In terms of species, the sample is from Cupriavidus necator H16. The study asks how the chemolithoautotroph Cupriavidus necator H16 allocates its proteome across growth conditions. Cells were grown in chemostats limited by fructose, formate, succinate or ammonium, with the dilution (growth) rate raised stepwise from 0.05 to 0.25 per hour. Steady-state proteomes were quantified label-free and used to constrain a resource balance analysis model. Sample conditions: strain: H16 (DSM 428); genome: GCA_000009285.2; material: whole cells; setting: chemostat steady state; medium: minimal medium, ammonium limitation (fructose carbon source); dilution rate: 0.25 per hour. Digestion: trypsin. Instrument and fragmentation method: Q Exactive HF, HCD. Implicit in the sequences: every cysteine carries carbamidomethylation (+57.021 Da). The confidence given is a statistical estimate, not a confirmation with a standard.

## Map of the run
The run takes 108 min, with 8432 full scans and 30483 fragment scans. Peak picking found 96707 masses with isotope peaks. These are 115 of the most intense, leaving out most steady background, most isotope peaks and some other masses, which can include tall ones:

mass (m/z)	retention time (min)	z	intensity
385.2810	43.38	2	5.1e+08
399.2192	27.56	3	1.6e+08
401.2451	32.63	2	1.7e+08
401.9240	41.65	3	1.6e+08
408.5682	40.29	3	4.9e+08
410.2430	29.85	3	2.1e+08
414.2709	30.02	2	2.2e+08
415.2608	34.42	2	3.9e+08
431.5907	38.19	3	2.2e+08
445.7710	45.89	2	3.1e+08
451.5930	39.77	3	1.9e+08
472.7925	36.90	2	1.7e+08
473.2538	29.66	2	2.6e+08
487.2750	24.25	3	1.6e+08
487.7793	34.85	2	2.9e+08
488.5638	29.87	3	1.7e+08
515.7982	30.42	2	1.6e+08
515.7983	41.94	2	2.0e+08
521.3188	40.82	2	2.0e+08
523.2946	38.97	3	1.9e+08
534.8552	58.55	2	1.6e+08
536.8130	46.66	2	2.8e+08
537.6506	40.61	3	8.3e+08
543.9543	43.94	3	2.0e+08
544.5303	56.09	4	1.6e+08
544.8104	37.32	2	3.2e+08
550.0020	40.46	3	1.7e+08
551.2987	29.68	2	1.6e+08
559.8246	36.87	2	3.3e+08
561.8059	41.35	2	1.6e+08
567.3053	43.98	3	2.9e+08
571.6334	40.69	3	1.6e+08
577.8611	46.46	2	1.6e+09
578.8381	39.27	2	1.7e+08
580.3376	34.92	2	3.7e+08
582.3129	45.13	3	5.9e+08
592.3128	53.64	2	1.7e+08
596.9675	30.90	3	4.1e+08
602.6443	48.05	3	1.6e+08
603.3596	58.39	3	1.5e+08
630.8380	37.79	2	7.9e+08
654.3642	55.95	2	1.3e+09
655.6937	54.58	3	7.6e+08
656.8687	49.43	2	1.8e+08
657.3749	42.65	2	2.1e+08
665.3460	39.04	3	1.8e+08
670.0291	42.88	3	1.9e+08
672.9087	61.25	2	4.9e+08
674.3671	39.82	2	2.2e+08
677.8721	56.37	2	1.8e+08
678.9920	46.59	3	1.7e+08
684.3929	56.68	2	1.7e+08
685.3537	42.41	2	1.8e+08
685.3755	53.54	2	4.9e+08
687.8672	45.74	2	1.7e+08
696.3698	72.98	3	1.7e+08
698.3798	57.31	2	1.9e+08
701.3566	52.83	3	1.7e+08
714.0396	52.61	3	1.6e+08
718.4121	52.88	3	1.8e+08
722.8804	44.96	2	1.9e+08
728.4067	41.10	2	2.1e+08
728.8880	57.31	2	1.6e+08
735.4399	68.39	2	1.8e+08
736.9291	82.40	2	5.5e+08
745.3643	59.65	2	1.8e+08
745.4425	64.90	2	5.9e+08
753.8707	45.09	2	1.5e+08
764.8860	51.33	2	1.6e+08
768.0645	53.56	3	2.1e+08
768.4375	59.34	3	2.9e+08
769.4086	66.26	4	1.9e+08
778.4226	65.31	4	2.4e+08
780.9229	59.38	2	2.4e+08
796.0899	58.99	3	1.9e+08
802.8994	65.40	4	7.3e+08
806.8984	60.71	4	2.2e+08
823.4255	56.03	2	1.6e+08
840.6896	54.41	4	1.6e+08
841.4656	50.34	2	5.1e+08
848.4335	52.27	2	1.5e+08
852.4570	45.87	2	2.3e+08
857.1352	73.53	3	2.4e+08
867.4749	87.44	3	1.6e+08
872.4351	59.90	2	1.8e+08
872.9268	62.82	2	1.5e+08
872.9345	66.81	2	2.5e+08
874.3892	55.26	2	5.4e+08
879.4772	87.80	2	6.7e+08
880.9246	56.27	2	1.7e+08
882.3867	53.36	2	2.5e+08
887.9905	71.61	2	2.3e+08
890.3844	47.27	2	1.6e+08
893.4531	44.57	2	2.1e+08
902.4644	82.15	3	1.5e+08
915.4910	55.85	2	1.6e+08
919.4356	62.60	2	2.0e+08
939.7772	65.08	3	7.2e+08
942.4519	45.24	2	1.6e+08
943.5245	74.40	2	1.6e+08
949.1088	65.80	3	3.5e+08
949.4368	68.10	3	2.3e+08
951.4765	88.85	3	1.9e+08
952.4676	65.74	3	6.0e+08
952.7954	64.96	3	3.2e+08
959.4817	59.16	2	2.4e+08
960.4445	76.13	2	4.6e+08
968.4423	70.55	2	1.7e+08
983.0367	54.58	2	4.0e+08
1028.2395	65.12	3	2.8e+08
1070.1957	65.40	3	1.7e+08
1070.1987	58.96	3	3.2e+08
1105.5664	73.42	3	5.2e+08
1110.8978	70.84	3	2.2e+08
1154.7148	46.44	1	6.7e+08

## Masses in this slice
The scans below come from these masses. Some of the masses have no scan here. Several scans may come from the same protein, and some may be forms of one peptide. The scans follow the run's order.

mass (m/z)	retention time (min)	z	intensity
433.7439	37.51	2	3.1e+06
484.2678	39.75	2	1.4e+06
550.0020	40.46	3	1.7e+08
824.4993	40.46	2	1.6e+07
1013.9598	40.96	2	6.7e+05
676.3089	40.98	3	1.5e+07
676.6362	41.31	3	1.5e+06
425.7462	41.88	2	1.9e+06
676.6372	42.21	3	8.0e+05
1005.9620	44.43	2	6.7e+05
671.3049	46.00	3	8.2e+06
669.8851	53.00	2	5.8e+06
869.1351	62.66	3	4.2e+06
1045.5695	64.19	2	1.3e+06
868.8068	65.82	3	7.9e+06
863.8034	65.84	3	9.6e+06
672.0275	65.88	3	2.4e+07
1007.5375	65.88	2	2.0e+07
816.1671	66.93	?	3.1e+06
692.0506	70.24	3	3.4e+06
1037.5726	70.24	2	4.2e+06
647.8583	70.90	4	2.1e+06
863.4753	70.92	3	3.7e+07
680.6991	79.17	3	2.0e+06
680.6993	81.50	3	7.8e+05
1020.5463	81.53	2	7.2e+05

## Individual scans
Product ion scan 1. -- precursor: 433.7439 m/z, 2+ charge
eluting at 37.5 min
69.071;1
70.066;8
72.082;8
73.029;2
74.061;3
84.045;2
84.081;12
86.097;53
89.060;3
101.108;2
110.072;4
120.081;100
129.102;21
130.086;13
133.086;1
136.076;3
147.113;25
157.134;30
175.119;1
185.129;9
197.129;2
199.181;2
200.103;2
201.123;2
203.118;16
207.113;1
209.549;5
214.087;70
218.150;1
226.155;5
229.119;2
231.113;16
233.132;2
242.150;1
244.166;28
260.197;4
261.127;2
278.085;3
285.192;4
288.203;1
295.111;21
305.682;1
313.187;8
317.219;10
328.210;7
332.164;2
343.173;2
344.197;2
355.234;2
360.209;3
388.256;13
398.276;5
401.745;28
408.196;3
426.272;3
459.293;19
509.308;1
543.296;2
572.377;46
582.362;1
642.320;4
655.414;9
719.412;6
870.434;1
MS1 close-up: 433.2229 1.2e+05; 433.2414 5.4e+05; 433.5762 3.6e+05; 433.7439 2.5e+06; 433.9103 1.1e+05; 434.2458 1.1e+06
Best candidate: FM(ox)LAAGLK, very strong
Annotation: 84.081 imm(K-NH3); 86.097 imm(L/I); 101.108 imm(K); 120.081 imm(F); 129.102 y1-H2O+; 130.086 y1-NH3+; 147.113 y1+; 157.134 internal LA-CO; 185.129 internal LA; 200.103 internal AAG; 231.113 b2-CH4SO+; 233.132 internal M(ox)L-CO; 242.150 internal AGL; 260.197 y2+; 261.127 internal M(ox)L; 295.111 b2+; 313.187 internal LAAG; 317.219 y3+; 328.210 y7-CH4SO++; 332.164 internal M(ox)LA; 344.197 b3-CH4SO+; 360.209 y7++; 388.256 y4+; 401.745 precursor-CH4SO++; 408.196 b3+; 459.293 y5+; 543.296 b6-CH4SO+; 572.377 y6+; 655.414 y7-CH4SO+; 719.412 y7+

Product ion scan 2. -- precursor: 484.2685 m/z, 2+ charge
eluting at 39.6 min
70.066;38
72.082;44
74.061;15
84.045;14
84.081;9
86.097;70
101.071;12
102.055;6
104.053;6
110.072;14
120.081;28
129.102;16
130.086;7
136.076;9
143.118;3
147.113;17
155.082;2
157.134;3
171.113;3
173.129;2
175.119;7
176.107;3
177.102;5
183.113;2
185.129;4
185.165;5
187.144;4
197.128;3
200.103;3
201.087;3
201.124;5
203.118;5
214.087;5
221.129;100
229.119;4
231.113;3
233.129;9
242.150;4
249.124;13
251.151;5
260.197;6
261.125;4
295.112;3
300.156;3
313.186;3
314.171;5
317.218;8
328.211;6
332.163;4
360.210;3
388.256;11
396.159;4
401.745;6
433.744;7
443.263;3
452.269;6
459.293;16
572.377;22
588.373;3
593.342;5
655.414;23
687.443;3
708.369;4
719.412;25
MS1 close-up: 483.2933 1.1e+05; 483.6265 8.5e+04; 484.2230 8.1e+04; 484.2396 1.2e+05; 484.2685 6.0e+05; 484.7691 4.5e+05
Relative to scan 1, this peptide measures about 101.05 Da heavier. Recurring here: scan 1's y1+, y2+, y3+, y4+, y5+, y6+, y7+ and y7++. Shifted by that mass: that scan's b2+ to 396.159 (b3+ here).
Best candidate: TFM(ox)LAAGLK, very strong
Annotation: 74.061 a1+; 84.081 imm(K-NH3); 86.097 imm(L/I); 104.053 imm(M); 120.081 imm(F); 129.102 y1-H2O+; 130.086 y1-NH3+; 143.118 internal GL-CO; 147.113 y1+; 157.134 internal LA-CO; 171.113 internal GL; 185.129 internal LA; 200.103 internal AAG; 221.129 a2+; 231.113 b2-H2O+; 242.150 internal AGL; 249.124 b2+; 260.197 y2+; 261.125 internal M(ox)L; 295.112 internal FM(ox); 313.186 internal LAAG; 317.218 y3+; 328.211 y7-CH4SO++; 332.163 b3-CH4SO+; 360.210 y7++; 388.256 y4+; 396.159 b3+; 401.745 y8-CH4SO++; 433.744 y8++; 452.269 precursor-CH4SO++; 459.293 y5+; 572.377 y6+; 655.414 y7-CH4SO+; 719.412 y7+

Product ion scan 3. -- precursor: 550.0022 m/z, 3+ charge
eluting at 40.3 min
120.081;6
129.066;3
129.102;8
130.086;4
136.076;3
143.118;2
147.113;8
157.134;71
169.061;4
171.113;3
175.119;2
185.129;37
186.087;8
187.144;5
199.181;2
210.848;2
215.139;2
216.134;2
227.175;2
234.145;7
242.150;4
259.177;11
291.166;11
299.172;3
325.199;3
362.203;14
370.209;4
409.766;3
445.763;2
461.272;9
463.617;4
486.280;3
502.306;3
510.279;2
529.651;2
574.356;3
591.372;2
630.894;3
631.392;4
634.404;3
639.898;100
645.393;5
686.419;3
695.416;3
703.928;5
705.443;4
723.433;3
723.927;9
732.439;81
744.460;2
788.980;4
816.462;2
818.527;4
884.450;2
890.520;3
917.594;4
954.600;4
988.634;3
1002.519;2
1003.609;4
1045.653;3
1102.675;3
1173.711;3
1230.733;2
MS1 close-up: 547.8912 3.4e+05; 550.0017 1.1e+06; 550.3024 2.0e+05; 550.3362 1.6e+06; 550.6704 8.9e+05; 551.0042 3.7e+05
Best candidate: ALGQPARPLVAIVAGSK, very strong
Annotation: 129.066 internal AG; 129.102 y1-H2O+; 130.086 y1-NH3+; 143.118 internal LG-CO; 147.113 y1+; 157.134 a2+; 171.113 internal LG; 185.129 b2+; 186.087 internal GQ; 216.134 y2-H2O+; 234.145 y2+; 242.150 b3+; 291.166 y3+; 299.172 internal LGQ; 325.199 internal PAR; 362.203 y4+; 370.209 b4+; 461.272 y5+; 502.306 b10++; 574.356 y6+; 591.372 y12++; 630.894 y13-H2O++; 631.392 y13-NH3++; 634.404 internal PARPLV; 639.898 y13++; 645.393 y7+; 695.416 y14-NH3++; 703.928 y14++; 723.433 y15-H2O++; 723.927 y15-NH3++; 732.439 y15++; 744.460 y8+; 788.980 y16++; 954.600 y10+; 1003.609 b10+

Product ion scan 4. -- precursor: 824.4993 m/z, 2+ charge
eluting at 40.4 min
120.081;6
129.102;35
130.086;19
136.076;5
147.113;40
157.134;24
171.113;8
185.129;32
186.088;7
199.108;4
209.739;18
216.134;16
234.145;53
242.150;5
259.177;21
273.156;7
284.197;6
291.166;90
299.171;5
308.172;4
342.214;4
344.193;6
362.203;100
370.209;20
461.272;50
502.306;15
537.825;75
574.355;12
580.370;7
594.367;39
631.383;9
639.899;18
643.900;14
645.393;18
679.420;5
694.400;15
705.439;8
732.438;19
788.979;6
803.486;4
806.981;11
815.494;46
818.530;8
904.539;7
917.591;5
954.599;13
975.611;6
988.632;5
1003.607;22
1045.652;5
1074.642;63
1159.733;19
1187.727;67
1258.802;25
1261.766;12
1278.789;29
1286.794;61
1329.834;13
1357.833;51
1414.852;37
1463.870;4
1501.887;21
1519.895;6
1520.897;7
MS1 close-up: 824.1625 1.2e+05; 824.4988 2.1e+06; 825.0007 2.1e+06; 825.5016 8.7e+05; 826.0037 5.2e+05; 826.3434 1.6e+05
Same neutral mass as scan 3, at another charge and at about the same time. The peaks in common include scan 3's y4+, y5+, y6+, y7+, y10+, y13++, y15++ and y16++.
Best candidate: ALGQPARPLVAIVAGSK, very strong
Annotation: 129.102 y1-H2O+; 130.086 y1-NH3+; 147.113 y1+; 157.134 a2+; 171.113 internal LG; 185.129 b2+; 186.088 internal GQ; 216.134 y2-H2O+; 234.145 y2+; 242.150 b3+; 273.156 y3-H2O+; 284.197 internal LVA; 291.166 y3+; 299.171 internal LGQ; 342.214 a4+; 344.193 y4-H2O+; 362.203 y4+; 370.209 b4+; 461.272 y5+; 502.306 b10++; 537.825 b11++; 574.355 y6+; 594.367 b12++; 631.383 y13-NH3++; 639.899 y13++; 643.900 b13++; 645.393 y7+; 679.420 b14++; 694.400 b7+; 732.438 y15++; 788.979 y16++; 815.494 precursor-H2O++; 904.539 b9+; 954.599 y10+; 975.611 a10+; 1003.607 b10+; 1074.642 b11+; 1159.733 a12+; 1187.727 b12+; 1258.802 a13+; 1261.766 y13-NH3+; 1278.789 y13+; 1286.794 b13+; 1329.834 a14+; 1357.833 b14+; 1414.852 b15+; 1463.870 y15+; 1501.887 b16+

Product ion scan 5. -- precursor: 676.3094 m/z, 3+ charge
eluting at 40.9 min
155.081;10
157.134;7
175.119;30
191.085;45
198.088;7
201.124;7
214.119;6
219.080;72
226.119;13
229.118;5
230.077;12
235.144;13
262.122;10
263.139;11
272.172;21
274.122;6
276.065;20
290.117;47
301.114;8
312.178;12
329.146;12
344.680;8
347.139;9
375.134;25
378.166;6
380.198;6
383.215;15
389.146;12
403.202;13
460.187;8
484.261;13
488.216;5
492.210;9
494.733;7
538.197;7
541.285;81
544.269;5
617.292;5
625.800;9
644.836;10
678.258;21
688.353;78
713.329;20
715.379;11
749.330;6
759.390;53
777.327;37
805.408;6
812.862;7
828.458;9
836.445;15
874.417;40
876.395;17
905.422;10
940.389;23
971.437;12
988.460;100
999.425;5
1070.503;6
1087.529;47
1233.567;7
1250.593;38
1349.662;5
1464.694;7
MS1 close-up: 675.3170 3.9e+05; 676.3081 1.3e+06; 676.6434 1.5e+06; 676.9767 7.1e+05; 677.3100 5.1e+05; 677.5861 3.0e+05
Best candidate: M(ox)AALCDVYVNDAFGTAHR, very strong
Annotation: 155.081 b2-CH4SO+; 175.119 y1+; 191.085 a2+; 214.119 internal VN; 219.080 b2+; 226.119 b3-CH4SO+; 230.077 internal ND; 235.144 internal VY-CO; 262.122 a3+; 263.139 internal VY; 274.122 internal LC; 276.065 internal CD; 290.117 b3+; 301.114 internal NDA; 312.178 y2+; 329.146 internal VND; 344.680 y6++; 375.134 internal CDV; 378.166 internal DVY; 380.198 y7++; 383.215 y3+; 389.146 internal LCD; 403.202 b4+; 460.187 internal ALCD; 484.261 y4+; 488.216 internal LCDV; 492.210 internal YVND; 494.733 y9++; 538.197 internal CDVY; 541.285 y5+; 544.269 y10++; 617.292 y11-NH3++; 625.800 y11++; 678.258 b6+; 688.353 y6+; 713.329 b7-CH4SO+; 749.330 a7+; 759.390 y7+; 777.327 b7+; 812.862 y14++; 874.417 y8+; 876.395 b8-CH4SO+; 940.389 b8+; 971.437 y9-NH3+; 988.460 y9+; 1070.503 y10-NH3+; 1087.529 y10+; 1233.567 y11-NH3+; 1250.593 y11+; 1349.662 y12+; 1464.694 y13+

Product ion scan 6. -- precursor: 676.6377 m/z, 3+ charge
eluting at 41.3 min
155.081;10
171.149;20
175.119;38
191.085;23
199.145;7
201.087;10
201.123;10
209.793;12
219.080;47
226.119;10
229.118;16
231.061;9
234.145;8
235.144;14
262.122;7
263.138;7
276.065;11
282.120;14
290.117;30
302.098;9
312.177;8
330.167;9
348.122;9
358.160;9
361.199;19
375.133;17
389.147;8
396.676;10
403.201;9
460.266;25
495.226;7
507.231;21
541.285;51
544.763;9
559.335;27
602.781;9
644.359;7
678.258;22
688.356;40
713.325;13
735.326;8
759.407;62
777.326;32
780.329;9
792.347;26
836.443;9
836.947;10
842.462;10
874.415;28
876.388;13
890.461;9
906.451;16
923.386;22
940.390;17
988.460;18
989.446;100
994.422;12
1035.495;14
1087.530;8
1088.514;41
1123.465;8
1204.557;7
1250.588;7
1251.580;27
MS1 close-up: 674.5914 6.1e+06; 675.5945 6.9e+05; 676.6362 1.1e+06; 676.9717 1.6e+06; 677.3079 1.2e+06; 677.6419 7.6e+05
Compared with scan 5, this peptide measures about 0.98 Da heavier. Recurring here: that scan's b6+, b7+, b8+, y1+, y2+, y5+, y6+ and y8+. Shifted by that mass, divided by the ion's charge: scan 5's y9+ to 989.446, y9++ to 495.226, y10+ to 1088.514, y10++ to 544.763, y11+ to 1251.580.
Best candidate: M(ox)AALCDVYVN(deam)DAFGTAHR, very strong
Annotation: 155.081 b2-CH4SO+; 175.119 y1+; 191.085 a2+; 219.080 b2+; 226.119 b3-CH4SO+; 231.061 internal N(deam)D; 235.144 internal VY-CO; 262.122 a3+; 263.138 internal VY; 276.065 internal CD; 290.117 b3+; 302.098 internal N(deam)DA; 312.177 y2+; 375.133 internal CDV; 389.147 internal LCD; 403.201 b4+; 495.226 y9++; 541.285 y5+; 544.763 y10++; 678.258 b6+; 688.356 y6+; 713.325 b7-CH4SO+; 777.326 b7+; 874.415 y8+; 876.388 b8-CH4SO+; 940.390 b8+; 989.446 y9+; 1088.514 y10+; 1251.580 y11+

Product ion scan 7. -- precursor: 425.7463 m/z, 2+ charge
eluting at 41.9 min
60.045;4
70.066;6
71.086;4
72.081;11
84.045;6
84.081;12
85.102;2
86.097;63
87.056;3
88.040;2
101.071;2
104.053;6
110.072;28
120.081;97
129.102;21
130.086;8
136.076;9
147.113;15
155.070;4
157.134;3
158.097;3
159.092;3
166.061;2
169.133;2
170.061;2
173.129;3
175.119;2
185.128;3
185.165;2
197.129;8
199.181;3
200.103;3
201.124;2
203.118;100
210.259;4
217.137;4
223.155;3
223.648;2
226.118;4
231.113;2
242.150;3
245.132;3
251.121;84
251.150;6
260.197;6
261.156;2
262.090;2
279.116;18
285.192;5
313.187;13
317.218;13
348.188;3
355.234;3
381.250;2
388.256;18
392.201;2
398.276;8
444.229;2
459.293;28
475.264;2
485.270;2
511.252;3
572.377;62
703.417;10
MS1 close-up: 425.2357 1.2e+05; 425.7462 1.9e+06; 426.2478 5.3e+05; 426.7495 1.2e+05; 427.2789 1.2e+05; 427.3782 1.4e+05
Compared with scan 1, the neutral mass is about 16.00 Da lighter. Recurring here: scan 1's y1+, y2+, y3+, y4+, y5+ and y6+. Shifted by that mass: that scan's b2+ to 279.116, b3+ to 392.201, y7+ to 703.417.
Best candidate: FMLAAGLK, very strong
Annotation: 84.081 imm(K-NH3); 86.097 imm(L/I); 104.053 imm(M); 120.081 imm(F); 129.102 y1-H2O+; 130.086 y1-NH3+; 147.113 y1+; 157.134 internal LA-CO; 185.128 internal LA; 200.103 internal AAG; 217.137 internal ML-CO; 242.150 internal AGL; 245.132 internal ML; 251.121 a2+; 260.197 y2+; 279.116 b2+; 313.187 internal LAAG; 317.218 y3+; 388.256 y4+; 392.201 b3+; 459.293 y5+; 572.377 y6+; 703.417 y7+

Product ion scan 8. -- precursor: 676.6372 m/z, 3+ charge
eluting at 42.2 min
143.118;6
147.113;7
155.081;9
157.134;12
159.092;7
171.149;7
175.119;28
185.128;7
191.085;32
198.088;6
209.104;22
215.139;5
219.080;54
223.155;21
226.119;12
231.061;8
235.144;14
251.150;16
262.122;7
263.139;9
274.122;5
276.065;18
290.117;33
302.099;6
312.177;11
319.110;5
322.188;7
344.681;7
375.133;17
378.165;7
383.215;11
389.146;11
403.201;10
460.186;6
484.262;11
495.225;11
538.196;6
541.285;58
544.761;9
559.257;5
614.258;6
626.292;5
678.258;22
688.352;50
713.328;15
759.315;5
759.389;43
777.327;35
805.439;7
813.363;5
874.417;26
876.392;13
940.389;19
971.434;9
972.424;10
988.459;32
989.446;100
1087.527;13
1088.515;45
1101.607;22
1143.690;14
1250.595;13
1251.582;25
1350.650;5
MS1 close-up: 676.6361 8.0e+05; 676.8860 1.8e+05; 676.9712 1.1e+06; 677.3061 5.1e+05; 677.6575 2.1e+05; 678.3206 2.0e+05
Same precursor as scan 6. Shared peaks include that scan's y5+, y6+, y8+, y9+, y9++, y10+, y10++ and y11+.
Best candidate: M(ox)AALCDVYVN(deam)DAFGTAHR, very strong
Annotation: 155.081 b2-CH4SO+; 157.134 internal AL-CO; 175.119 y1+; 185.128 internal AL; 191.085 a2+; 209.104 internal AH; 219.080 b2+; 226.119 b3-CH4SO+; 231.061 internal N(deam)D; 235.144 internal VY-CO; 262.122 a3+; 263.139 internal VY; 274.122 internal LC; 276.065 internal CD; 290.117 b3+; 302.099 internal N(deam)DA; 312.177 y2+; 344.681 y6++; 375.133 internal CDV; 378.165 internal DVY; 383.215 y3+; 389.146 internal LCD; 403.201 b4+; 460.186 internal ALCD; 484.262 y4+; 495.225 y9++; 538.196 internal CDVY; 541.285 y5+; 544.761 y10++; 614.258 b6-CH4SO+; 626.292 y11++; 678.258 b6+; 688.352 y6+; 713.328 b7-CH4SO+; 759.315 b7-H2O+; 759.389 y7+; 777.327 b7+; 874.417 y8+; 876.392 b8-CH4SO+; 940.389 b8+; 971.434 y9-H2O+; 972.424 y9-NH3+; 989.446 y9+; 1088.515 y10+; 1251.582 y11+; 1350.650 y12+

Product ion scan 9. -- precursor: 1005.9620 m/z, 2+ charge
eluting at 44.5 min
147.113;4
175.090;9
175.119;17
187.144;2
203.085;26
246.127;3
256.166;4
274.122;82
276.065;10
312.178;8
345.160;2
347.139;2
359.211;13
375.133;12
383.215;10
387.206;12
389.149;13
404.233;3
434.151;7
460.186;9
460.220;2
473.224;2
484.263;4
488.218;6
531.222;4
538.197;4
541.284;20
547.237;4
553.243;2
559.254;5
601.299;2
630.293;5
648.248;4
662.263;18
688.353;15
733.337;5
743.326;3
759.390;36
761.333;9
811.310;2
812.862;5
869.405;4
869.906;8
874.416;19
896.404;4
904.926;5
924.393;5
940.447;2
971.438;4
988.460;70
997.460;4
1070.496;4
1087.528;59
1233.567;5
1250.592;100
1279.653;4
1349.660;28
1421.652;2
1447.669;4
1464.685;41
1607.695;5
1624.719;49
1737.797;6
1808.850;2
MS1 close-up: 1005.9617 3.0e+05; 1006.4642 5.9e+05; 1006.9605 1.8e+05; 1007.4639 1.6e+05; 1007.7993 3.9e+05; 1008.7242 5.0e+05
Relative to scan 5, the neutral mass is about 16.00 Da lighter. The peaks in common include scan 5's y7+, y8+, y9+, y10+, y11+, y12+, y13+ and y14++. Shifted by that mass: scan 5's b2+ to 203.085, b3+ to 274.122, b4+ to 387.206, b6+ to 662.263, b7+ to 761.333.
Best candidate: MAALCDVYVNDAFGTAHR, very strong
Annotation: 175.090 a2+; 175.119 y1+; 203.085 b2+; 246.127 a3+; 256.166 internal AAL; 274.122 b3+; 276.065 internal CD; 312.178 y2+; 345.160 internal ALC; 359.211 a4+; 375.133 internal CDV; 383.215 y3+; 387.206 b4+; 389.149 internal LCD; 460.186 internal ALCD; 484.263 y4+; 488.218 internal LCDV; 538.197 internal CDVY; 541.284 y5+; 547.237 b5+; 662.263 b6+; 688.353 y6+; 733.337 a7+; 743.326 b7-H2O+; 759.390 y7+; 761.333 b7+; 812.862 y14++; 869.405 y15++; 869.906 y15++ M+1; 874.416 y8+; 896.404 y16-NH3++; 904.926 y16++; 924.393 b8+; 940.447 y17++; 971.438 y9-NH3+; 988.460 y9+; 1070.496 y10-NH3+; 1087.528 y10+; 1233.567 y11-NH3+; 1250.592 y11+; 1349.660 y12+; 1447.669 y13-NH3+; 1464.685 y13+; 1607.695 y14-NH3+; 1624.719 y14+; 1737.797 y15+; 1808.850 y16+

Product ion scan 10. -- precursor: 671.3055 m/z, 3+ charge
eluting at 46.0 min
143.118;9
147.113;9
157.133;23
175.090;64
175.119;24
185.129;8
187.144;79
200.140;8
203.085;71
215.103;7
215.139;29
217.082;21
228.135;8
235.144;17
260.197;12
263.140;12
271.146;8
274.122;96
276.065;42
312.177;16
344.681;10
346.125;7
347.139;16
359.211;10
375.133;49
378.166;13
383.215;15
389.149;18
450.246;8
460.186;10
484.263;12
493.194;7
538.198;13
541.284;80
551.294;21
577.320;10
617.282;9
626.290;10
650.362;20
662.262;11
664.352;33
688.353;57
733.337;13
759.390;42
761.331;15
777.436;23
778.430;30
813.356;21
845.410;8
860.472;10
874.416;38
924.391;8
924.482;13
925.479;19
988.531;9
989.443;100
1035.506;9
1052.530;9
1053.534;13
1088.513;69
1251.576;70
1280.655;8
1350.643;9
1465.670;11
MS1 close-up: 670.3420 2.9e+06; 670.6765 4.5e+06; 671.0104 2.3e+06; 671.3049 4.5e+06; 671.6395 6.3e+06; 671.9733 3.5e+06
Relative to scan 9, the neutral mass is about 0.99 Da heavier. The peaks in common include scan 9's y1+, y2+, y3+, y4+, y5+, y6+, y7+ and y8+. Moved by the same mass: scan 9's y9+ to 989.443, y10+ to 1088.513, y11+ to 1251.576, y12+ to 1350.643, y13+ to 1465.670.
Best candidate: MAALCDVYVN(deam)DAFGTAHR, very strong
Annotation: 157.133 internal AL-CO; 175.090 a2+; 175.119 y1+; 185.129 internal AL; 203.085 b2+; 215.103 internal DV; 235.144 internal VY-CO; 263.140 internal VY; 271.146 y5++; 274.122 b3+; 276.065 internal CD; 312.177 y2+; 344.681 y6++; 375.133 internal CDV; 378.166 internal DVY; 383.215 y3+; 389.149 internal LCD; 460.186 internal ALCD; 484.263 y4+; 493.194 internal YVN(deam)D; 538.198 internal CDVY; 541.284 y5+; 617.282 y11-H2O++; 626.290 y11++; 662.262 b6+; 688.353 y6+; 733.337 y13++; 759.390 y7+; 761.331 b7+; 813.356 y14++; 874.416 y8+; 924.391 b8+; 989.443 y9+; 1088.513 y10+; 1251.576 y11+; 1350.643 y12+; 1465.670 y13+

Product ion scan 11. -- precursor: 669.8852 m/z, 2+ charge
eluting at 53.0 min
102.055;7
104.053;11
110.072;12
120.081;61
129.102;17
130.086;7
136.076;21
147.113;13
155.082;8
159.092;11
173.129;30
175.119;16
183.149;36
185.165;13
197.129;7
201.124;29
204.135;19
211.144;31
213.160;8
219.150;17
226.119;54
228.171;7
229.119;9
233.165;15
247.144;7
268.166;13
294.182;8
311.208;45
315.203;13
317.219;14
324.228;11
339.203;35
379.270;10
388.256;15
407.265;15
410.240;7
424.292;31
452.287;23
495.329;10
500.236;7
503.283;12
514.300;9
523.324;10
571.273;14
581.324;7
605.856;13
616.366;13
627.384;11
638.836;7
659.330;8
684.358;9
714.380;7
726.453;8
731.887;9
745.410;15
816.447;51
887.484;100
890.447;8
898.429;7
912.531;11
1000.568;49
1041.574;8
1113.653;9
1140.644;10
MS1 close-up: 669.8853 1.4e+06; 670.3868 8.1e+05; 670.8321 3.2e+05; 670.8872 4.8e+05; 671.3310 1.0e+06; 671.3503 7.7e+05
Best candidate: AGPLLAAEIDALGK, very strong
Annotation: 102.055 imm(E); 129.102 y1-H2O+; 130.086 y1-NH3+; 147.113 y1+; 155.082 internal GP; 183.149 internal PL-CO; 201.124 internal ID-CO; 204.135 y2+; 211.144 internal PL; 226.119 b3+; 229.119 internal ID; 268.166 internal GPL; 311.208 a4+; 317.219 y3+; 324.228 internal PLL; 339.203 b4+; 388.256 y4+; 424.292 a5+; 452.287 b5+; 495.329 a6+; 503.283 y5+; 523.324 b6+; 605.856 y12++; 616.366 y6+; 745.410 y7+; 816.447 y8+; 887.484 y9+; 1000.568 y10+; 1113.653 y11+

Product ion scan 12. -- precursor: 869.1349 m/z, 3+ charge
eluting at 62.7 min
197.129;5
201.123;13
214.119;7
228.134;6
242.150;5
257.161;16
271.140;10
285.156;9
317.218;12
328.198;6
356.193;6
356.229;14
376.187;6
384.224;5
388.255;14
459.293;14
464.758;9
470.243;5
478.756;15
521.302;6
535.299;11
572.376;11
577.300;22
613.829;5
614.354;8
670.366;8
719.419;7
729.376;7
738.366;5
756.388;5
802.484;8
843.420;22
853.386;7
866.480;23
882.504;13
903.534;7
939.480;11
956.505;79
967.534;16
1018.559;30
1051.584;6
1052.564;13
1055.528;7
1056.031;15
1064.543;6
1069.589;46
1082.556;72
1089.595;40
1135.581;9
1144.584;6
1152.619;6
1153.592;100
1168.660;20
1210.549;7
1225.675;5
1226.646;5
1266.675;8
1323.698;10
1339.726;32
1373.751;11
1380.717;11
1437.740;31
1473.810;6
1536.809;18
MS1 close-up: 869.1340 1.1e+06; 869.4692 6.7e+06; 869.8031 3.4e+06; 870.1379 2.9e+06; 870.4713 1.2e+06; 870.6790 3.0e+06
Relative to scan 2, this peptide measures about 1637.86 Da heavier. Shared peaks include that scan's y3+, y4+, y5+, y6+ and y7+.
Best candidate: SLADKVDNLIVGGGIAN(deam)TFM(ox)LAAGLK, very strong
Annotation: 201.123 b2+; 214.119 internal VGG; 228.134 internal NL; 242.150 internal GIA; 271.140 internal VGGG; 285.156 internal GGGI; 317.218 y3+; 388.255 y4+; 459.293 y5+; 470.243 b9-NH3++; 478.756 b9++; 535.299 b10++; 572.376 y6+; 577.300 y11++; 614.354 b6+; 670.366 b14++; 719.419 y7+; 729.376 b7+; 802.484 y8-CH4SO+; 843.420 b8+; 866.480 y8+; 903.534 y9-CH4SO+; 939.480 b9-NH3+; 956.505 b9+; 967.534 y9+; 1018.559 y10-CH4SO+; 1051.584 b10-H2O+; 1052.564 b10-NH3+; 1064.543 y10-H2O+; 1069.589 b10+; 1082.556 y10+; 1089.595 y11-CH4SO+; 1135.581 y11-H2O+; 1153.592 y11+; 1168.660 b11+; 1225.675 b12+; 1266.675 y12+; 1323.698 y13+; 1339.726 b14+; 1373.751 y15-CH4SO+; 1380.717 y14+; 1437.740 y15+; 1536.809 y16+

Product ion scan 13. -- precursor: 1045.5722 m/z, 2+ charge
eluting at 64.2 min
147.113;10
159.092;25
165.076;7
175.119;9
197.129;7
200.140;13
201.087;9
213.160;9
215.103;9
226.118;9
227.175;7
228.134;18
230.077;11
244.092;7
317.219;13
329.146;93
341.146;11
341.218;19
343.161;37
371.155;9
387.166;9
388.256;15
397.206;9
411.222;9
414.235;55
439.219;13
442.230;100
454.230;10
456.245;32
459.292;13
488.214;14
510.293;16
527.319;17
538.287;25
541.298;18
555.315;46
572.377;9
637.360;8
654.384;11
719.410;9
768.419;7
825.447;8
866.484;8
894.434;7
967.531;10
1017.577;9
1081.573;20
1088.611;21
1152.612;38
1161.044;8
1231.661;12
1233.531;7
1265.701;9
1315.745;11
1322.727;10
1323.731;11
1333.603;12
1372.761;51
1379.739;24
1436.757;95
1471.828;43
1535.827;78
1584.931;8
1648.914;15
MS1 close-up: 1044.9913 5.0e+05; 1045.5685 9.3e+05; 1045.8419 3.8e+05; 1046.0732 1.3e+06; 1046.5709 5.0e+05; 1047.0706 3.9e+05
Against scan 2, the neutral mass is about 1122.61 Da heavier. Recurring here: scan 2's y1+, y3+, y4+, y5+, y6+ and y7+.
Best candidate: VDNLIVGGGIANTFM(ox)LAAGLK, very strong
Annotation: 147.113 y1+; 200.140 internal NL-CO; 213.160 internal IV; 215.103 b2+; 227.175 internal LI; 228.134 internal NL; 230.077 internal DN; 317.219 y3+; 329.146 b3+; 341.218 internal NLI; 343.161 internal DNL; 388.256 y4+; 414.235 a4+; 442.230 b4+; 456.245 internal DNLI; 459.292 y5+; 527.319 a5+; 538.287 b5-NH3+; 555.315 b5+; 572.377 y6+; 637.360 b6-NH3+; 654.384 b6+; 719.410 y7+; 768.419 b8+; 825.447 b9+; 866.484 y8+; 967.531 y9+; 1017.577 y10-CH4SO+; 1081.573 y10+; 1088.611 y11-CH4SO+; 1152.612 y11+; 1265.701 y12+; 1315.745 y14-CH4SO+; 1322.727 y13+; 1323.731 y13+ M+1; 1372.761 y15-CH4SO+; 1379.739 y14+; 1436.757 y15+; 1471.828 y16-CH4SO+; 1535.827 y16+; 1648.914 y17+

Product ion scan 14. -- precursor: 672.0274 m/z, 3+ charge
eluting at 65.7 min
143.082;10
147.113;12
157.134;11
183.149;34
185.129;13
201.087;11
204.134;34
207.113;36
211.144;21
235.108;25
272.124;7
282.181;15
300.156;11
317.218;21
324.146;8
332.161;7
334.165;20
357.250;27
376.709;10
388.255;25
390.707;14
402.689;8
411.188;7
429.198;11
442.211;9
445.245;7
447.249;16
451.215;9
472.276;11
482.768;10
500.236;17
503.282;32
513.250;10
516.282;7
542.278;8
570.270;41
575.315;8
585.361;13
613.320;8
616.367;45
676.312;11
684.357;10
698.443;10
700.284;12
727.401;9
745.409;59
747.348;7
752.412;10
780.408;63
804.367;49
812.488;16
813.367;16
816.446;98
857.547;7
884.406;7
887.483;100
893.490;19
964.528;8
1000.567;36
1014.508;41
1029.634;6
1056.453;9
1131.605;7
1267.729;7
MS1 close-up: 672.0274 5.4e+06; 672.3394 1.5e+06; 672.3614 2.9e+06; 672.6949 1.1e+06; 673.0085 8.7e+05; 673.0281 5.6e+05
Relative to scan 11, this peptide measures about 675.30 Da heavier. Shared peaks include that scan's y3+, y4+, y5+, y6+, y7+, y8+, y9+ and y10+. Moved by the same mass: scan 11's b4+ to 1014.508 (b10+ here).
Best candidate: YAPIACAGPLLAAEIDALGK, very strong
Annotation: 143.082 internal AA; 147.113 y1+; 157.134 internal IA-CO; 183.149 internal PI-CO; 185.129 internal IA; 201.087 internal AE; 204.134 y2+; 207.113 a2+; 211.144 internal PI; 235.108 b2+; 272.124 internal AAE; 282.181 internal API; 300.156 internal IDA; 317.218 y3+; 332.161 b3+; 388.255 y4+; 429.198 internal AEID; 442.211 internal PIAC; 445.245 b4+; 503.282 y5+; 513.250 internal PIACA; 516.282 b5+; 570.270 internal PIACAG; 616.367 y6+; 676.312 b6+; 727.401 y7-H2O+; 745.409 y7+; 747.348 b7+; 804.367 b8+; 816.446 y8+; 887.483 y9+; 1000.567 y10+; 1014.508 b10+; 1267.729 y13+

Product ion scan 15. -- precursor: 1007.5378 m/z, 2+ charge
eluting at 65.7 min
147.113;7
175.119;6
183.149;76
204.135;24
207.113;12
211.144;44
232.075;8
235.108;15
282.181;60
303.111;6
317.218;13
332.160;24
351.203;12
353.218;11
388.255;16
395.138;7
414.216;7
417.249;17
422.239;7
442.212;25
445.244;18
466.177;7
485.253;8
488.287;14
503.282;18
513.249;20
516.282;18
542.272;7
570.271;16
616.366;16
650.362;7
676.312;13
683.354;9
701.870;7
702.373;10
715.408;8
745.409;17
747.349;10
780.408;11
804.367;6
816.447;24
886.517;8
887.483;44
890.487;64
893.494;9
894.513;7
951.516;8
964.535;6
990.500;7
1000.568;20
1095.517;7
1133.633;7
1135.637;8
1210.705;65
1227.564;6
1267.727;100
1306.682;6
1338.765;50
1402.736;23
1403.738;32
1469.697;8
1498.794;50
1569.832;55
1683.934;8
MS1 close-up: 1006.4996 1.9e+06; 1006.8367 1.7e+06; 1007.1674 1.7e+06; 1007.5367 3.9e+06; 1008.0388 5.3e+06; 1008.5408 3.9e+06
The same neutral mass as scan 14, at another charge and at about the same time. Recurring here: that scan's y4+, y5+, y6+, y7+, y8+, y9+, y10+ and y13+.
Best candidate: YAPIACAGPLLAAEIDALGK, very strong
Annotation: 147.113 y1+; 183.149 internal PI-CO; 204.135 y2+; 207.113 a2+; 211.144 internal PI; 232.075 internal AC; 235.108 b2+; 282.181 internal API; 303.111 internal ACA; 317.218 y3+; 332.160 b3+; 353.218 internal APIA; 388.255 y4+; 417.249 a4+; 442.212 internal PIAC; 445.244 b4+; 488.287 a5+; 503.282 y5+; 513.249 internal PIACA; 516.282 b5+; 570.271 internal PIACAG; 616.366 y6+; 676.312 b6+; 745.409 y7+; 747.349 b7+; 804.367 b8+; 816.447 y8+; 887.483 y9+; 890.487 y18++; 1000.568 y10+; 1210.705 y12+; 1267.727 y13+; 1338.765 y14+; 1498.794 y15+; 1569.832 y16+

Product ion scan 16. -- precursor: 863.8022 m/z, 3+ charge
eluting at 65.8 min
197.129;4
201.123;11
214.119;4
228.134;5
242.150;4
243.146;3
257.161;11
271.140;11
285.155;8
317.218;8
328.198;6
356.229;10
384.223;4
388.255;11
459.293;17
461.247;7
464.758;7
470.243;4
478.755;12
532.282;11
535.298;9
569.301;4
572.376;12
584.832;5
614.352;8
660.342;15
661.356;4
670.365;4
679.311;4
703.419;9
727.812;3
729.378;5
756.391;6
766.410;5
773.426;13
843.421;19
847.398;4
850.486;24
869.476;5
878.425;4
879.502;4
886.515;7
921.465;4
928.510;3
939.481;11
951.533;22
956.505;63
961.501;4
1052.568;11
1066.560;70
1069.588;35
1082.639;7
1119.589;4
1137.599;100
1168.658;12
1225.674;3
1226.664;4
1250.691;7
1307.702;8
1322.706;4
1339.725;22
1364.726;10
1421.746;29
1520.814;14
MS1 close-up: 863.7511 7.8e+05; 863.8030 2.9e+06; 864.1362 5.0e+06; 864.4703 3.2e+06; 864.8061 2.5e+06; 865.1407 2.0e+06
Relative to scan 12, the neutral mass is about 16.00 Da lighter. Recurring here: scan 12's b11+, b12+, b14+, b14++, y3+, y4+, y5+ and y6+. Shifted by that mass: that scan's y7+ to 703.419, y8+ to 850.486, y9+ to 951.533, y10+ to 1066.560, y11+ to 1137.599.
Best candidate: SLADKVDNLIVGGGIAN(deam)TFMLAAGLK, very strong
Annotation: 201.123 b2+; 214.119 internal VGG; 228.134 internal NL; 242.150 internal GIA; 271.140 internal VGGG; 285.155 internal GGGI; 317.218 y3+; 388.255 y4+; 459.293 y5+; 470.243 b9-NH3++; 478.755 b9++; 535.298 b10++; 569.301 y11++; 572.376 y6+; 584.832 b11++; 614.352 b6+; 661.356 b14-H2O++; 670.365 b14++; 703.419 y7+; 729.378 b7+; 843.421 b8+; 850.486 y8+; 928.510 a9+; 939.481 b9-NH3+; 951.533 y9+; 956.505 b9+; 1052.568 b10-NH3+; 1066.560 y10+; 1069.588 b10+; 1119.589 y11-H2O+; 1137.599 y11+; 1168.658 b11+; 1225.674 b12+; 1250.691 y12+; 1307.702 y13+; 1322.706 b14-NH3+; 1339.725 b14+; 1364.726 y14+; 1421.746 y15+; 1520.814 y16+

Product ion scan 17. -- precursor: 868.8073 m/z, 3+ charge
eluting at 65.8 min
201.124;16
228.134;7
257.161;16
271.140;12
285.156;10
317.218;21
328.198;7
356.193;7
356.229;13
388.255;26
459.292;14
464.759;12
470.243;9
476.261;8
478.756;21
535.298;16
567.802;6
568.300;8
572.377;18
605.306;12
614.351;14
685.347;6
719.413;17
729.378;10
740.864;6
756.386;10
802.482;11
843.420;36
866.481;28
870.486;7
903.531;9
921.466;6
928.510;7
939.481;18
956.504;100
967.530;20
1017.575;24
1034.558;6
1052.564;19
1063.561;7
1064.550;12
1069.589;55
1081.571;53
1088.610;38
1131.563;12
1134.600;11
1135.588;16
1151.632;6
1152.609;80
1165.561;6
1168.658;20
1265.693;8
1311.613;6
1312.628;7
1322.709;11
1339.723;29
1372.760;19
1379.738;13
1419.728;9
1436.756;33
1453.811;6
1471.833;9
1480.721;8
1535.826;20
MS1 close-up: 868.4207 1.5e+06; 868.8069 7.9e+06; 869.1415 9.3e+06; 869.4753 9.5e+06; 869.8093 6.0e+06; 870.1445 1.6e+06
Relative to scan 12, this peptide measures about 0.98 Da lighter. Shared peaks include that scan's b14+, y3+, y4+, y5+, y6+, y7+, y8+ and y9+. Shifted by that mass: that scan's y10+ to 1081.571, y11+ to 1152.609, y12+ to 1265.693, y13+ to 1322.709, y14+ to 1379.738.
Best candidate: SLADKVDNLIVGGGIANTFM(ox)LAAGLK, very strong
Annotation: 201.124 b2+; 228.134 internal NL; 271.140 internal VGGG; 285.156 internal GGGI; 317.218 y3+; 356.193 internal GIAN; 388.255 y4+; 459.292 y5+; 470.243 b9-NH3++; 478.756 b9++; 535.298 b10++; 567.802 y11-H2O++; 568.300 y11-NH3++; 572.377 y6+; 614.351 b6+; 719.413 y7+; 729.378 b7+; 802.482 y8-CH4SO+; 843.420 b8+; 866.481 y8+; 903.531 y9-CH4SO+; 928.510 a9+; 939.481 b9-NH3+; 956.504 b9+; 967.530 y9+; 1017.575 y10-CH4SO+; 1052.564 b10-NH3+; 1063.561 y10-H2O+; 1064.550 y10-NH3+; 1069.589 b10+; 1081.571 y10+; 1088.610 y11-CH4SO+; 1134.600 y11-H2O+; 1135.588 y11-NH3+; 1151.632 b11-NH3+; 1152.609 y11+; 1168.658 b11+; 1265.693 y12+; 1322.709 y13+; 1339.723 b14+; 1372.760 y15-CH4SO+; 1379.738 y14+; 1419.728 y15-NH3+; 1436.756 y15+; 1471.833 y16-CH4SO+; 1535.826 y16+

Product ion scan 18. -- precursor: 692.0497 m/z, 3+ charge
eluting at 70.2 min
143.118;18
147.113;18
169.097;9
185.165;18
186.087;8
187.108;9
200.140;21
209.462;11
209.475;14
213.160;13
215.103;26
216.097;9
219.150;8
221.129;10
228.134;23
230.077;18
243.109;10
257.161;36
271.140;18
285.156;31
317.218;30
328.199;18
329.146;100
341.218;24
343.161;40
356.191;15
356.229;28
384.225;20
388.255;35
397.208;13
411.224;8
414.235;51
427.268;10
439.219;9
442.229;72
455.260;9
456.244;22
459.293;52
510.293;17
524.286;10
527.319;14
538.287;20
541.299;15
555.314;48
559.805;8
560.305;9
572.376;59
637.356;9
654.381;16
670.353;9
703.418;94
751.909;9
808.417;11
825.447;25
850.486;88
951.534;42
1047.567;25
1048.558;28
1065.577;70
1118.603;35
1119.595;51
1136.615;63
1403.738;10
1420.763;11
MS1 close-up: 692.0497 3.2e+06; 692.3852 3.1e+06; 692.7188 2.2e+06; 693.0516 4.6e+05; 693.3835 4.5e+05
Against scan 13, the neutral mass is about 16.00 Da lighter. Recurring here: scan 13's b5+, b6+, b9+, y1+, y3+, y4+, y5+ and y6+. Moved by the same mass: that scan's y7+ to 703.418, y8+ to 850.486, y9+ to 951.534, y10+ to 1065.577, y11+ to 1136.615.
Best candidate: VDNLIVGGGIANTFMLAAGLK, very strong
Annotation: 147.113 y1+; 185.165 internal IV-CO; 186.087 internal AN; 187.108 a2+; 200.140 internal NL-CO; 213.160 internal IV; 215.103 b2+; 216.097 internal NT; 228.134 internal NL; 230.077 internal DN; 271.140 internal VGGG; 285.156 internal GGGI; 317.218 y3+; 329.146 b3+; 341.218 internal NLI; 343.161 internal DNL; 356.191 internal GIAN; 388.255 y4+; 414.235 a4+; 442.229 b4+; 456.244 internal DNLI; 459.293 y5+; 524.286 y10-H2O++; 527.319 a5+; 538.287 b5-NH3+; 555.314 b5+; 559.805 y11-H2O++; 560.305 y11-H2O++ M+1; 572.376 y6+; 637.356 b6-NH3+; 654.381 b6+; 703.418 y7+; 751.909 y16-NH3++; 808.417 b9-NH3+; 825.447 b9+; 850.486 y8+; 951.534 y9+; 1047.567 y10-H2O+; 1048.558 y10-NH3+; 1065.577 y10+; 1118.603 y11-H2O+; 1119.595 y11-NH3+; 1136.615 y11+; 1403.738 y15-NH3+; 1420.763 y15+

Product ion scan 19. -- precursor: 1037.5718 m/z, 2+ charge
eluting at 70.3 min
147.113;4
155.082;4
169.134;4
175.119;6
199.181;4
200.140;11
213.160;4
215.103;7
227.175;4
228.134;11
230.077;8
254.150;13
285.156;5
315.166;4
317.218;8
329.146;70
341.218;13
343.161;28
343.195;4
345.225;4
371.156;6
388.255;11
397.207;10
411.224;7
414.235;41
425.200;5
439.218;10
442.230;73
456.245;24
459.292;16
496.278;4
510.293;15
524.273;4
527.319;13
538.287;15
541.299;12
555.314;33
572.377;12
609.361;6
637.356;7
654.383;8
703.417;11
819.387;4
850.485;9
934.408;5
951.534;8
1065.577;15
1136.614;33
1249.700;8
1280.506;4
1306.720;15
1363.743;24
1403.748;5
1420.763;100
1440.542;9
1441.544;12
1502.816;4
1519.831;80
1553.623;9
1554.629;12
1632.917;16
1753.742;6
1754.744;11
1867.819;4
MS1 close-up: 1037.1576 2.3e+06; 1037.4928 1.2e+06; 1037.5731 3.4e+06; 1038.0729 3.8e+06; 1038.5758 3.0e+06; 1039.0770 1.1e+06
The same neutral mass as scan 18, at another charge and at about the same time. The peaks in common include scan 18's y5+, y6+, y7+, y8+, y9+, y10+, y11+ and y15+.
Best candidate: VDNLIVGGGIANTFMLAAGLK, very strong
Annotation: 147.113 y1+; 199.181 internal LI-CO; 200.140 internal NL-CO; 213.160 internal IV; 215.103 b2+; 227.175 internal LI; 228.134 internal NL; 230.077 internal DN; 285.156 internal GGGI; 317.218 y3+; 329.146 b3+; 341.218 internal NLI; 343.161 internal DNL; 388.255 y4+; 414.235 a4+; 425.200 b4-NH3+; 442.230 b4+; 456.245 internal DNLI; 459.292 y5+; 527.319 a5+; 538.287 b5-NH3+; 555.314 b5+; 572.377 y6+; 637.356 b6-NH3+; 654.383 b6+; 703.417 y7+; 850.485 y8+; 951.534 y9+; 1065.577 y10+; 1136.614 y11+; 1249.700 y12+; 1306.720 y13+; 1363.743 y14+; 1403.748 y15-NH3+; 1420.763 y15+; 1502.816 y16-NH3+; 1519.831 y16+; 1632.917 y17+

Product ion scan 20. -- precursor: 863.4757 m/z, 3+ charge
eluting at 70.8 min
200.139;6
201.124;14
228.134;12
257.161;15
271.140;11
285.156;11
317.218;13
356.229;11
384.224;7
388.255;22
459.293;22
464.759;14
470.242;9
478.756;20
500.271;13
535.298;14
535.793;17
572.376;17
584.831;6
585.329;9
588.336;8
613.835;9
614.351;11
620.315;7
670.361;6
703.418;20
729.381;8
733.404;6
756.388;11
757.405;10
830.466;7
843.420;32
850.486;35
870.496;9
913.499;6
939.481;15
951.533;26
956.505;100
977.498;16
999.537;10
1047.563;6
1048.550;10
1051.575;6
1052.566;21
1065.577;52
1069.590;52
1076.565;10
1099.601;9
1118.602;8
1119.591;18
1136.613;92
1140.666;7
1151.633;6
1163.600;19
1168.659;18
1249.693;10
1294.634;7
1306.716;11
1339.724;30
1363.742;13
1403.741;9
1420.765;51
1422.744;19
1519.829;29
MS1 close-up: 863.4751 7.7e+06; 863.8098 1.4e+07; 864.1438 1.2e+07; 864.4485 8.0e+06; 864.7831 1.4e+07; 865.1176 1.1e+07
Relative to scan 16, this peptide measures about 0.98 Da lighter. The peaks in common include scan 16's b14++, y3+, y4+, y5+, y6+, y7+, y8+ and y9+. Shifted by that mass: that scan's y10+ to 1065.577, y11+ to 1136.613, y12+ to 1249.693, y13+ to 1306.716, y14+ to 1363.742.
Best candidate: SLADKVDNLIVGGGIANTFMLAAGLK, very strong
Annotation: 200.139 internal NL-CO; 201.124 b2+; 228.134 internal NL; 271.140 internal VGGG; 285.156 internal GGGI; 317.218 y3+; 388.255 y4+; 459.293 y5+; 470.242 b9-NH3++; 478.756 b9++; 535.298 b10++; 572.376 y6+; 584.831 b11++; 585.329 b11++ M+1; 614.351 b6+; 670.361 b14++; 703.418 y7+; 729.381 b7+; 843.420 b8+; 850.486 y8+; 939.481 b9-NH3+; 951.533 y9+; 956.505 b9+; 1047.563 y10-H2O+; 1048.550 y10-NH3+; 1051.575 b10-H2O+; 1052.566 b10-NH3+; 1065.577 y10+; 1069.590 b10+; 1118.602 y11-H2O+; 1119.591 y11-NH3+; 1136.613 y11+; 1140.666 a11+; 1151.633 b11-NH3+; 1168.659 b11+; 1249.693 y12+; 1306.716 y13+; 1339.724 b14+; 1363.742 y14+; 1403.741 y15-NH3+; 1420.765 y15+; 1519.829 y16+

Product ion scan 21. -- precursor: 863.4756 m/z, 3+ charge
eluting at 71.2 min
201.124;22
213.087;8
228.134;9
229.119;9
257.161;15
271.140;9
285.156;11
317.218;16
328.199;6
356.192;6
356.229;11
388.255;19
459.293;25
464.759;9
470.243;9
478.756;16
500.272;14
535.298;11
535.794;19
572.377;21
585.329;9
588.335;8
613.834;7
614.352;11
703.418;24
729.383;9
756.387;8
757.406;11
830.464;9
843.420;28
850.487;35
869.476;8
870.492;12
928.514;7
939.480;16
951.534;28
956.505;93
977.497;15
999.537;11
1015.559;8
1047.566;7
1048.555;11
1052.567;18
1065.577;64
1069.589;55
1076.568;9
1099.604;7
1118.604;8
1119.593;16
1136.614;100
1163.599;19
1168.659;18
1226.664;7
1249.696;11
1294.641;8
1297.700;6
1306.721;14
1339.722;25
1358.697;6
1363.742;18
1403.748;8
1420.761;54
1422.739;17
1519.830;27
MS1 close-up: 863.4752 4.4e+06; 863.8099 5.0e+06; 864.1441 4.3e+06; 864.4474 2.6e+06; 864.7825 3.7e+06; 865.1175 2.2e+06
Same precursor as scan 20 and at about the same time. Shared peaks include that scan's y9+, y10+, y11+, y12+, y13+, y14+, y15+ and y16+.
Best candidate: SLADKVDNLIVGGGIANTFMLAAGLK, very strong
Annotation: 201.124 b2+; 228.134 internal NL; 271.140 internal VGGG; 285.156 internal GGGI; 317.218 y3+; 356.192 internal GIAN; 388.255 y4+; 459.293 y5+; 470.243 b9-NH3++; 478.756 b9++; 535.298 b10++; 572.377 y6+; 614.352 b6+; 703.418 y7+; 729.383 b7+; 843.420 b8+; 850.487 y8+; 928.514 a9+; 939.480 b9-NH3+; 951.534 y9+; 956.505 b9+; 1047.566 y10-H2O+; 1048.555 y10-NH3+; 1052.567 b10-NH3+; 1065.577 y10+; 1069.589 b10+; 1118.604 y11-H2O+; 1119.593 y11-NH3+; 1136.614 y11+; 1168.659 b11+; 1249.696 y12+; 1306.721 y13+; 1339.722 b14+; 1363.742 y14+; 1403.748 y15-NH3+; 1420.761 y15+; 1519.830 y16+

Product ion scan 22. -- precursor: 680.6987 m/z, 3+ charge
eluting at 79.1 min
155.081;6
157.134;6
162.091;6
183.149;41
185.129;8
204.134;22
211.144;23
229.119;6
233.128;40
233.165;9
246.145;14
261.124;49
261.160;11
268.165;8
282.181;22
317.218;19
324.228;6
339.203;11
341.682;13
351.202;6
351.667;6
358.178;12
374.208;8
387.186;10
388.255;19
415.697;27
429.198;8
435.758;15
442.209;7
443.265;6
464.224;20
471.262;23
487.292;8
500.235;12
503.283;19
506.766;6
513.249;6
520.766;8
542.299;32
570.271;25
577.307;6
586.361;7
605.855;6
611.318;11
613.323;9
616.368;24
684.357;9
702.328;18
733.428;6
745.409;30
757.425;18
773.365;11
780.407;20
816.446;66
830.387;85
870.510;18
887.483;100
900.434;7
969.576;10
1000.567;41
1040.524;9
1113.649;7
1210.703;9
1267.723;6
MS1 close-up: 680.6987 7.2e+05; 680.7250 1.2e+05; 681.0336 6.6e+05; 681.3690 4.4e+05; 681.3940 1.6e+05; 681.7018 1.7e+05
Relative to scan 15, the neutral mass is about 26.01 Da heavier. Shared peaks include scan 15's y5+, y6+, y7+, y8+, y9+, y10+, y12+ and y13+. Moved by the same mass: scan 15's b2+ to 261.124, b3+ to 358.178, b4+ to 471.262, b5+ to 542.299, b6+ to 702.328.
Best candidate: (+26)-YAPIACAGPLLAAEIDALGK, moderate
Annotation: 155.081 internal GP; 157.134 internal IA-CO; 162.091 a1+; 183.149 internal PI-CO; 185.129 internal IA; 204.134 y2+; 211.144 internal PI; 229.119 internal ID; 233.128 a2+; 261.124 b2+; 268.165 internal GPL; 282.181 internal API; 317.218 y3+; 324.228 internal PLL; 339.203 internal AGPL; 358.178 b3+; 388.255 y4+; 429.198 internal AEID; 442.209 internal PIAC; 443.265 a4+; 471.262 b4+; 503.283 y5+; 513.249 internal PIACA; 542.299 b5+; 570.271 internal PIACAG; 605.855 y12++; 616.368 y6+; 702.328 b6+; 745.409 y7+; 773.365 b7+; 816.446 y8+; 830.387 b8+; 887.483 y9+; 1000.567 y10+; 1040.524 b10+; 1113.649 y11+; 1210.703 y12+; 1267.723 y13+

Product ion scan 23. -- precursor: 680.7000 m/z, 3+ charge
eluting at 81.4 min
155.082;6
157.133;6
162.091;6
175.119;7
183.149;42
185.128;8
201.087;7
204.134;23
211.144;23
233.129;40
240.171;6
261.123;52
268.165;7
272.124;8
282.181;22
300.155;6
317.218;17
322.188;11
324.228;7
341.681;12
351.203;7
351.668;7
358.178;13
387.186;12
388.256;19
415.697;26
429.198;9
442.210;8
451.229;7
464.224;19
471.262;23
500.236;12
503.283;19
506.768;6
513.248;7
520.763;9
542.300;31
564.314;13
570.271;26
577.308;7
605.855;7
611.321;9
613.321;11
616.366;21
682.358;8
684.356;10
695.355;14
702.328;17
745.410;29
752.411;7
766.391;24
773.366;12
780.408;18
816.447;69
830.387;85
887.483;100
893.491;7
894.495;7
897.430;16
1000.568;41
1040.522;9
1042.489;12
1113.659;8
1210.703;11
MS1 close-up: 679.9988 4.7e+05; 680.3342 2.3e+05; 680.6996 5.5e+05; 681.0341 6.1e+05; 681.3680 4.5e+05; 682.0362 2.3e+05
Relative to scan 15, this peptide measures about 26.02 Da heavier. The peaks in common include that scan's y4+, y5+, y6+, y7+, y8+, y9+, y10+ and y12+. Shifted by that mass: scan 15's b2+ to 261.123, b3+ to 358.178, b4+ to 471.262, b5+ to 542.300, b6+ to 702.328.
Best candidate: (+26)-YAPIACAGPLLAAEIDALGK, strong
Annotation: 155.082 internal GP; 157.133 internal IA-CO; 162.091 a1+; 183.149 internal PI-CO; 185.128 internal IA; 201.087 internal AE; 204.134 y2+; 211.144 internal PI; 233.129 a2+; 261.123 b2+; 268.165 internal GPL; 272.124 internal AAE; 282.181 internal API; 300.155 internal IDA; 317.218 y3+; 324.228 internal PLL; 358.178 b3+; 388.256 y4+; 429.198 internal AEID; 442.210 internal PIAC; 471.262 b4+; 503.283 y5+; 513.248 internal PIACA; 542.300 b5+; 570.271 internal PIACAG; 605.855 y12++; 616.366 y6+; 702.328 b6+; 745.410 y7+; 773.366 b7+; 816.447 y8+; 830.387 b8+; 887.483 y9+; 1000.568 y10+; 1040.522 b10+; 1113.659 y11+; 1210.703 y12+

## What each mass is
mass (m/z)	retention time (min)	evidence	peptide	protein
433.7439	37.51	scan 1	FM(ox)LAAGLK	cbbKC (or a close relative)
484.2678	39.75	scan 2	TFM(ox)LAAGLK	cbbKC (or a close relative)
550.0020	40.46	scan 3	ALGQPARPLVAIVAGSK	cbbKC (or a close relative)
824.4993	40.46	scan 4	ALGQPARPLVAIVAGSK	cbbKC (or a close relative)
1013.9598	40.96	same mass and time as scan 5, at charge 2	M(ox)AALCDVYVNDAFGTAHR	cbbKC (or a close relative)
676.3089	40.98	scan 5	M(ox)AALCDVYVNDAFGTAHR	cbbKC (or a close relative)
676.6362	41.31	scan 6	M(ox)AALCDVYVN(deam)DAFGTAHR	cbbKC (or a close relative)
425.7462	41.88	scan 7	FMLAAGLK	cbbKC (or a close relative)
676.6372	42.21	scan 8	M(ox)AALCDVYVN(deam)DAFGTAHR	cbbKC (or a close relative)
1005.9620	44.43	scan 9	MAALCDVYVNDAFGTAHR	cbbKC (or a close relative)
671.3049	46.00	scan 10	MAALCDVYVN(deam)DAFGTAHR	cbbKC (or a close relative)
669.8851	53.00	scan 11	AGPLLAAEIDALGK	cbbKC (or a close relative)
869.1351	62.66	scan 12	SLADKVDNLIVGGGIAN(deam)TFM(ox)LAAGLK	cbbKC
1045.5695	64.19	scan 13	VDNLIVGGGIANTFM(ox)LAAGLK	cbbKC
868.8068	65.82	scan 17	SLADKVDNLIVGGGIANTFM(ox)LAAGLK	cbbKC
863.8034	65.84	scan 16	SLADKVDNLIVGGGIAN(deam)TFMLAAGLK	cbbKC
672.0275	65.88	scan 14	YAPIACAGPLLAAEIDALGK	cbbKC
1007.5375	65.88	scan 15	YAPIACAGPLLAAEIDALGK	cbbKC
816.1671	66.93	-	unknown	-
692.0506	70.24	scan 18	VDNLIVGGGIANTFMLAAGLK	cbbKC
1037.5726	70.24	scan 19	VDNLIVGGGIANTFMLAAGLK	cbbKC
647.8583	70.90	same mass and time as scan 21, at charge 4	SLADKVDNLIVGGGIANTFMLAAGLK	cbbKC
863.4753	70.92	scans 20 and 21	SLADKVDNLIVGGGIANTFMLAAGLK	cbbKC
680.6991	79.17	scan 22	(+26)-YAPIACAGPLLAAEIDALGK (uncertain)	cbbKC, if the peptide is right
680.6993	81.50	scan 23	(+26)-YAPIACAGPLLAAEIDALGK	cbbKC
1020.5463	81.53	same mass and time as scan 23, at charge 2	(+26)-YAPIACAGPLLAAEIDALGK	cbbKC

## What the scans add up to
- Scans 1, 2, 3, 4, 5, 6, 7, 8, 9, 10, 11, 12, 13, 14, 15, 16, 17, 18, 19, 20, 21 and 23: 8 peptides of Phosphoglycerate kinase, chromosomal (cbbKC, P50319). These scans cover residues 150-167, 178-214 and 224-249 of its 413 residues. 5 of the peptides could also come from a close relative. Scan 22 may belong here too.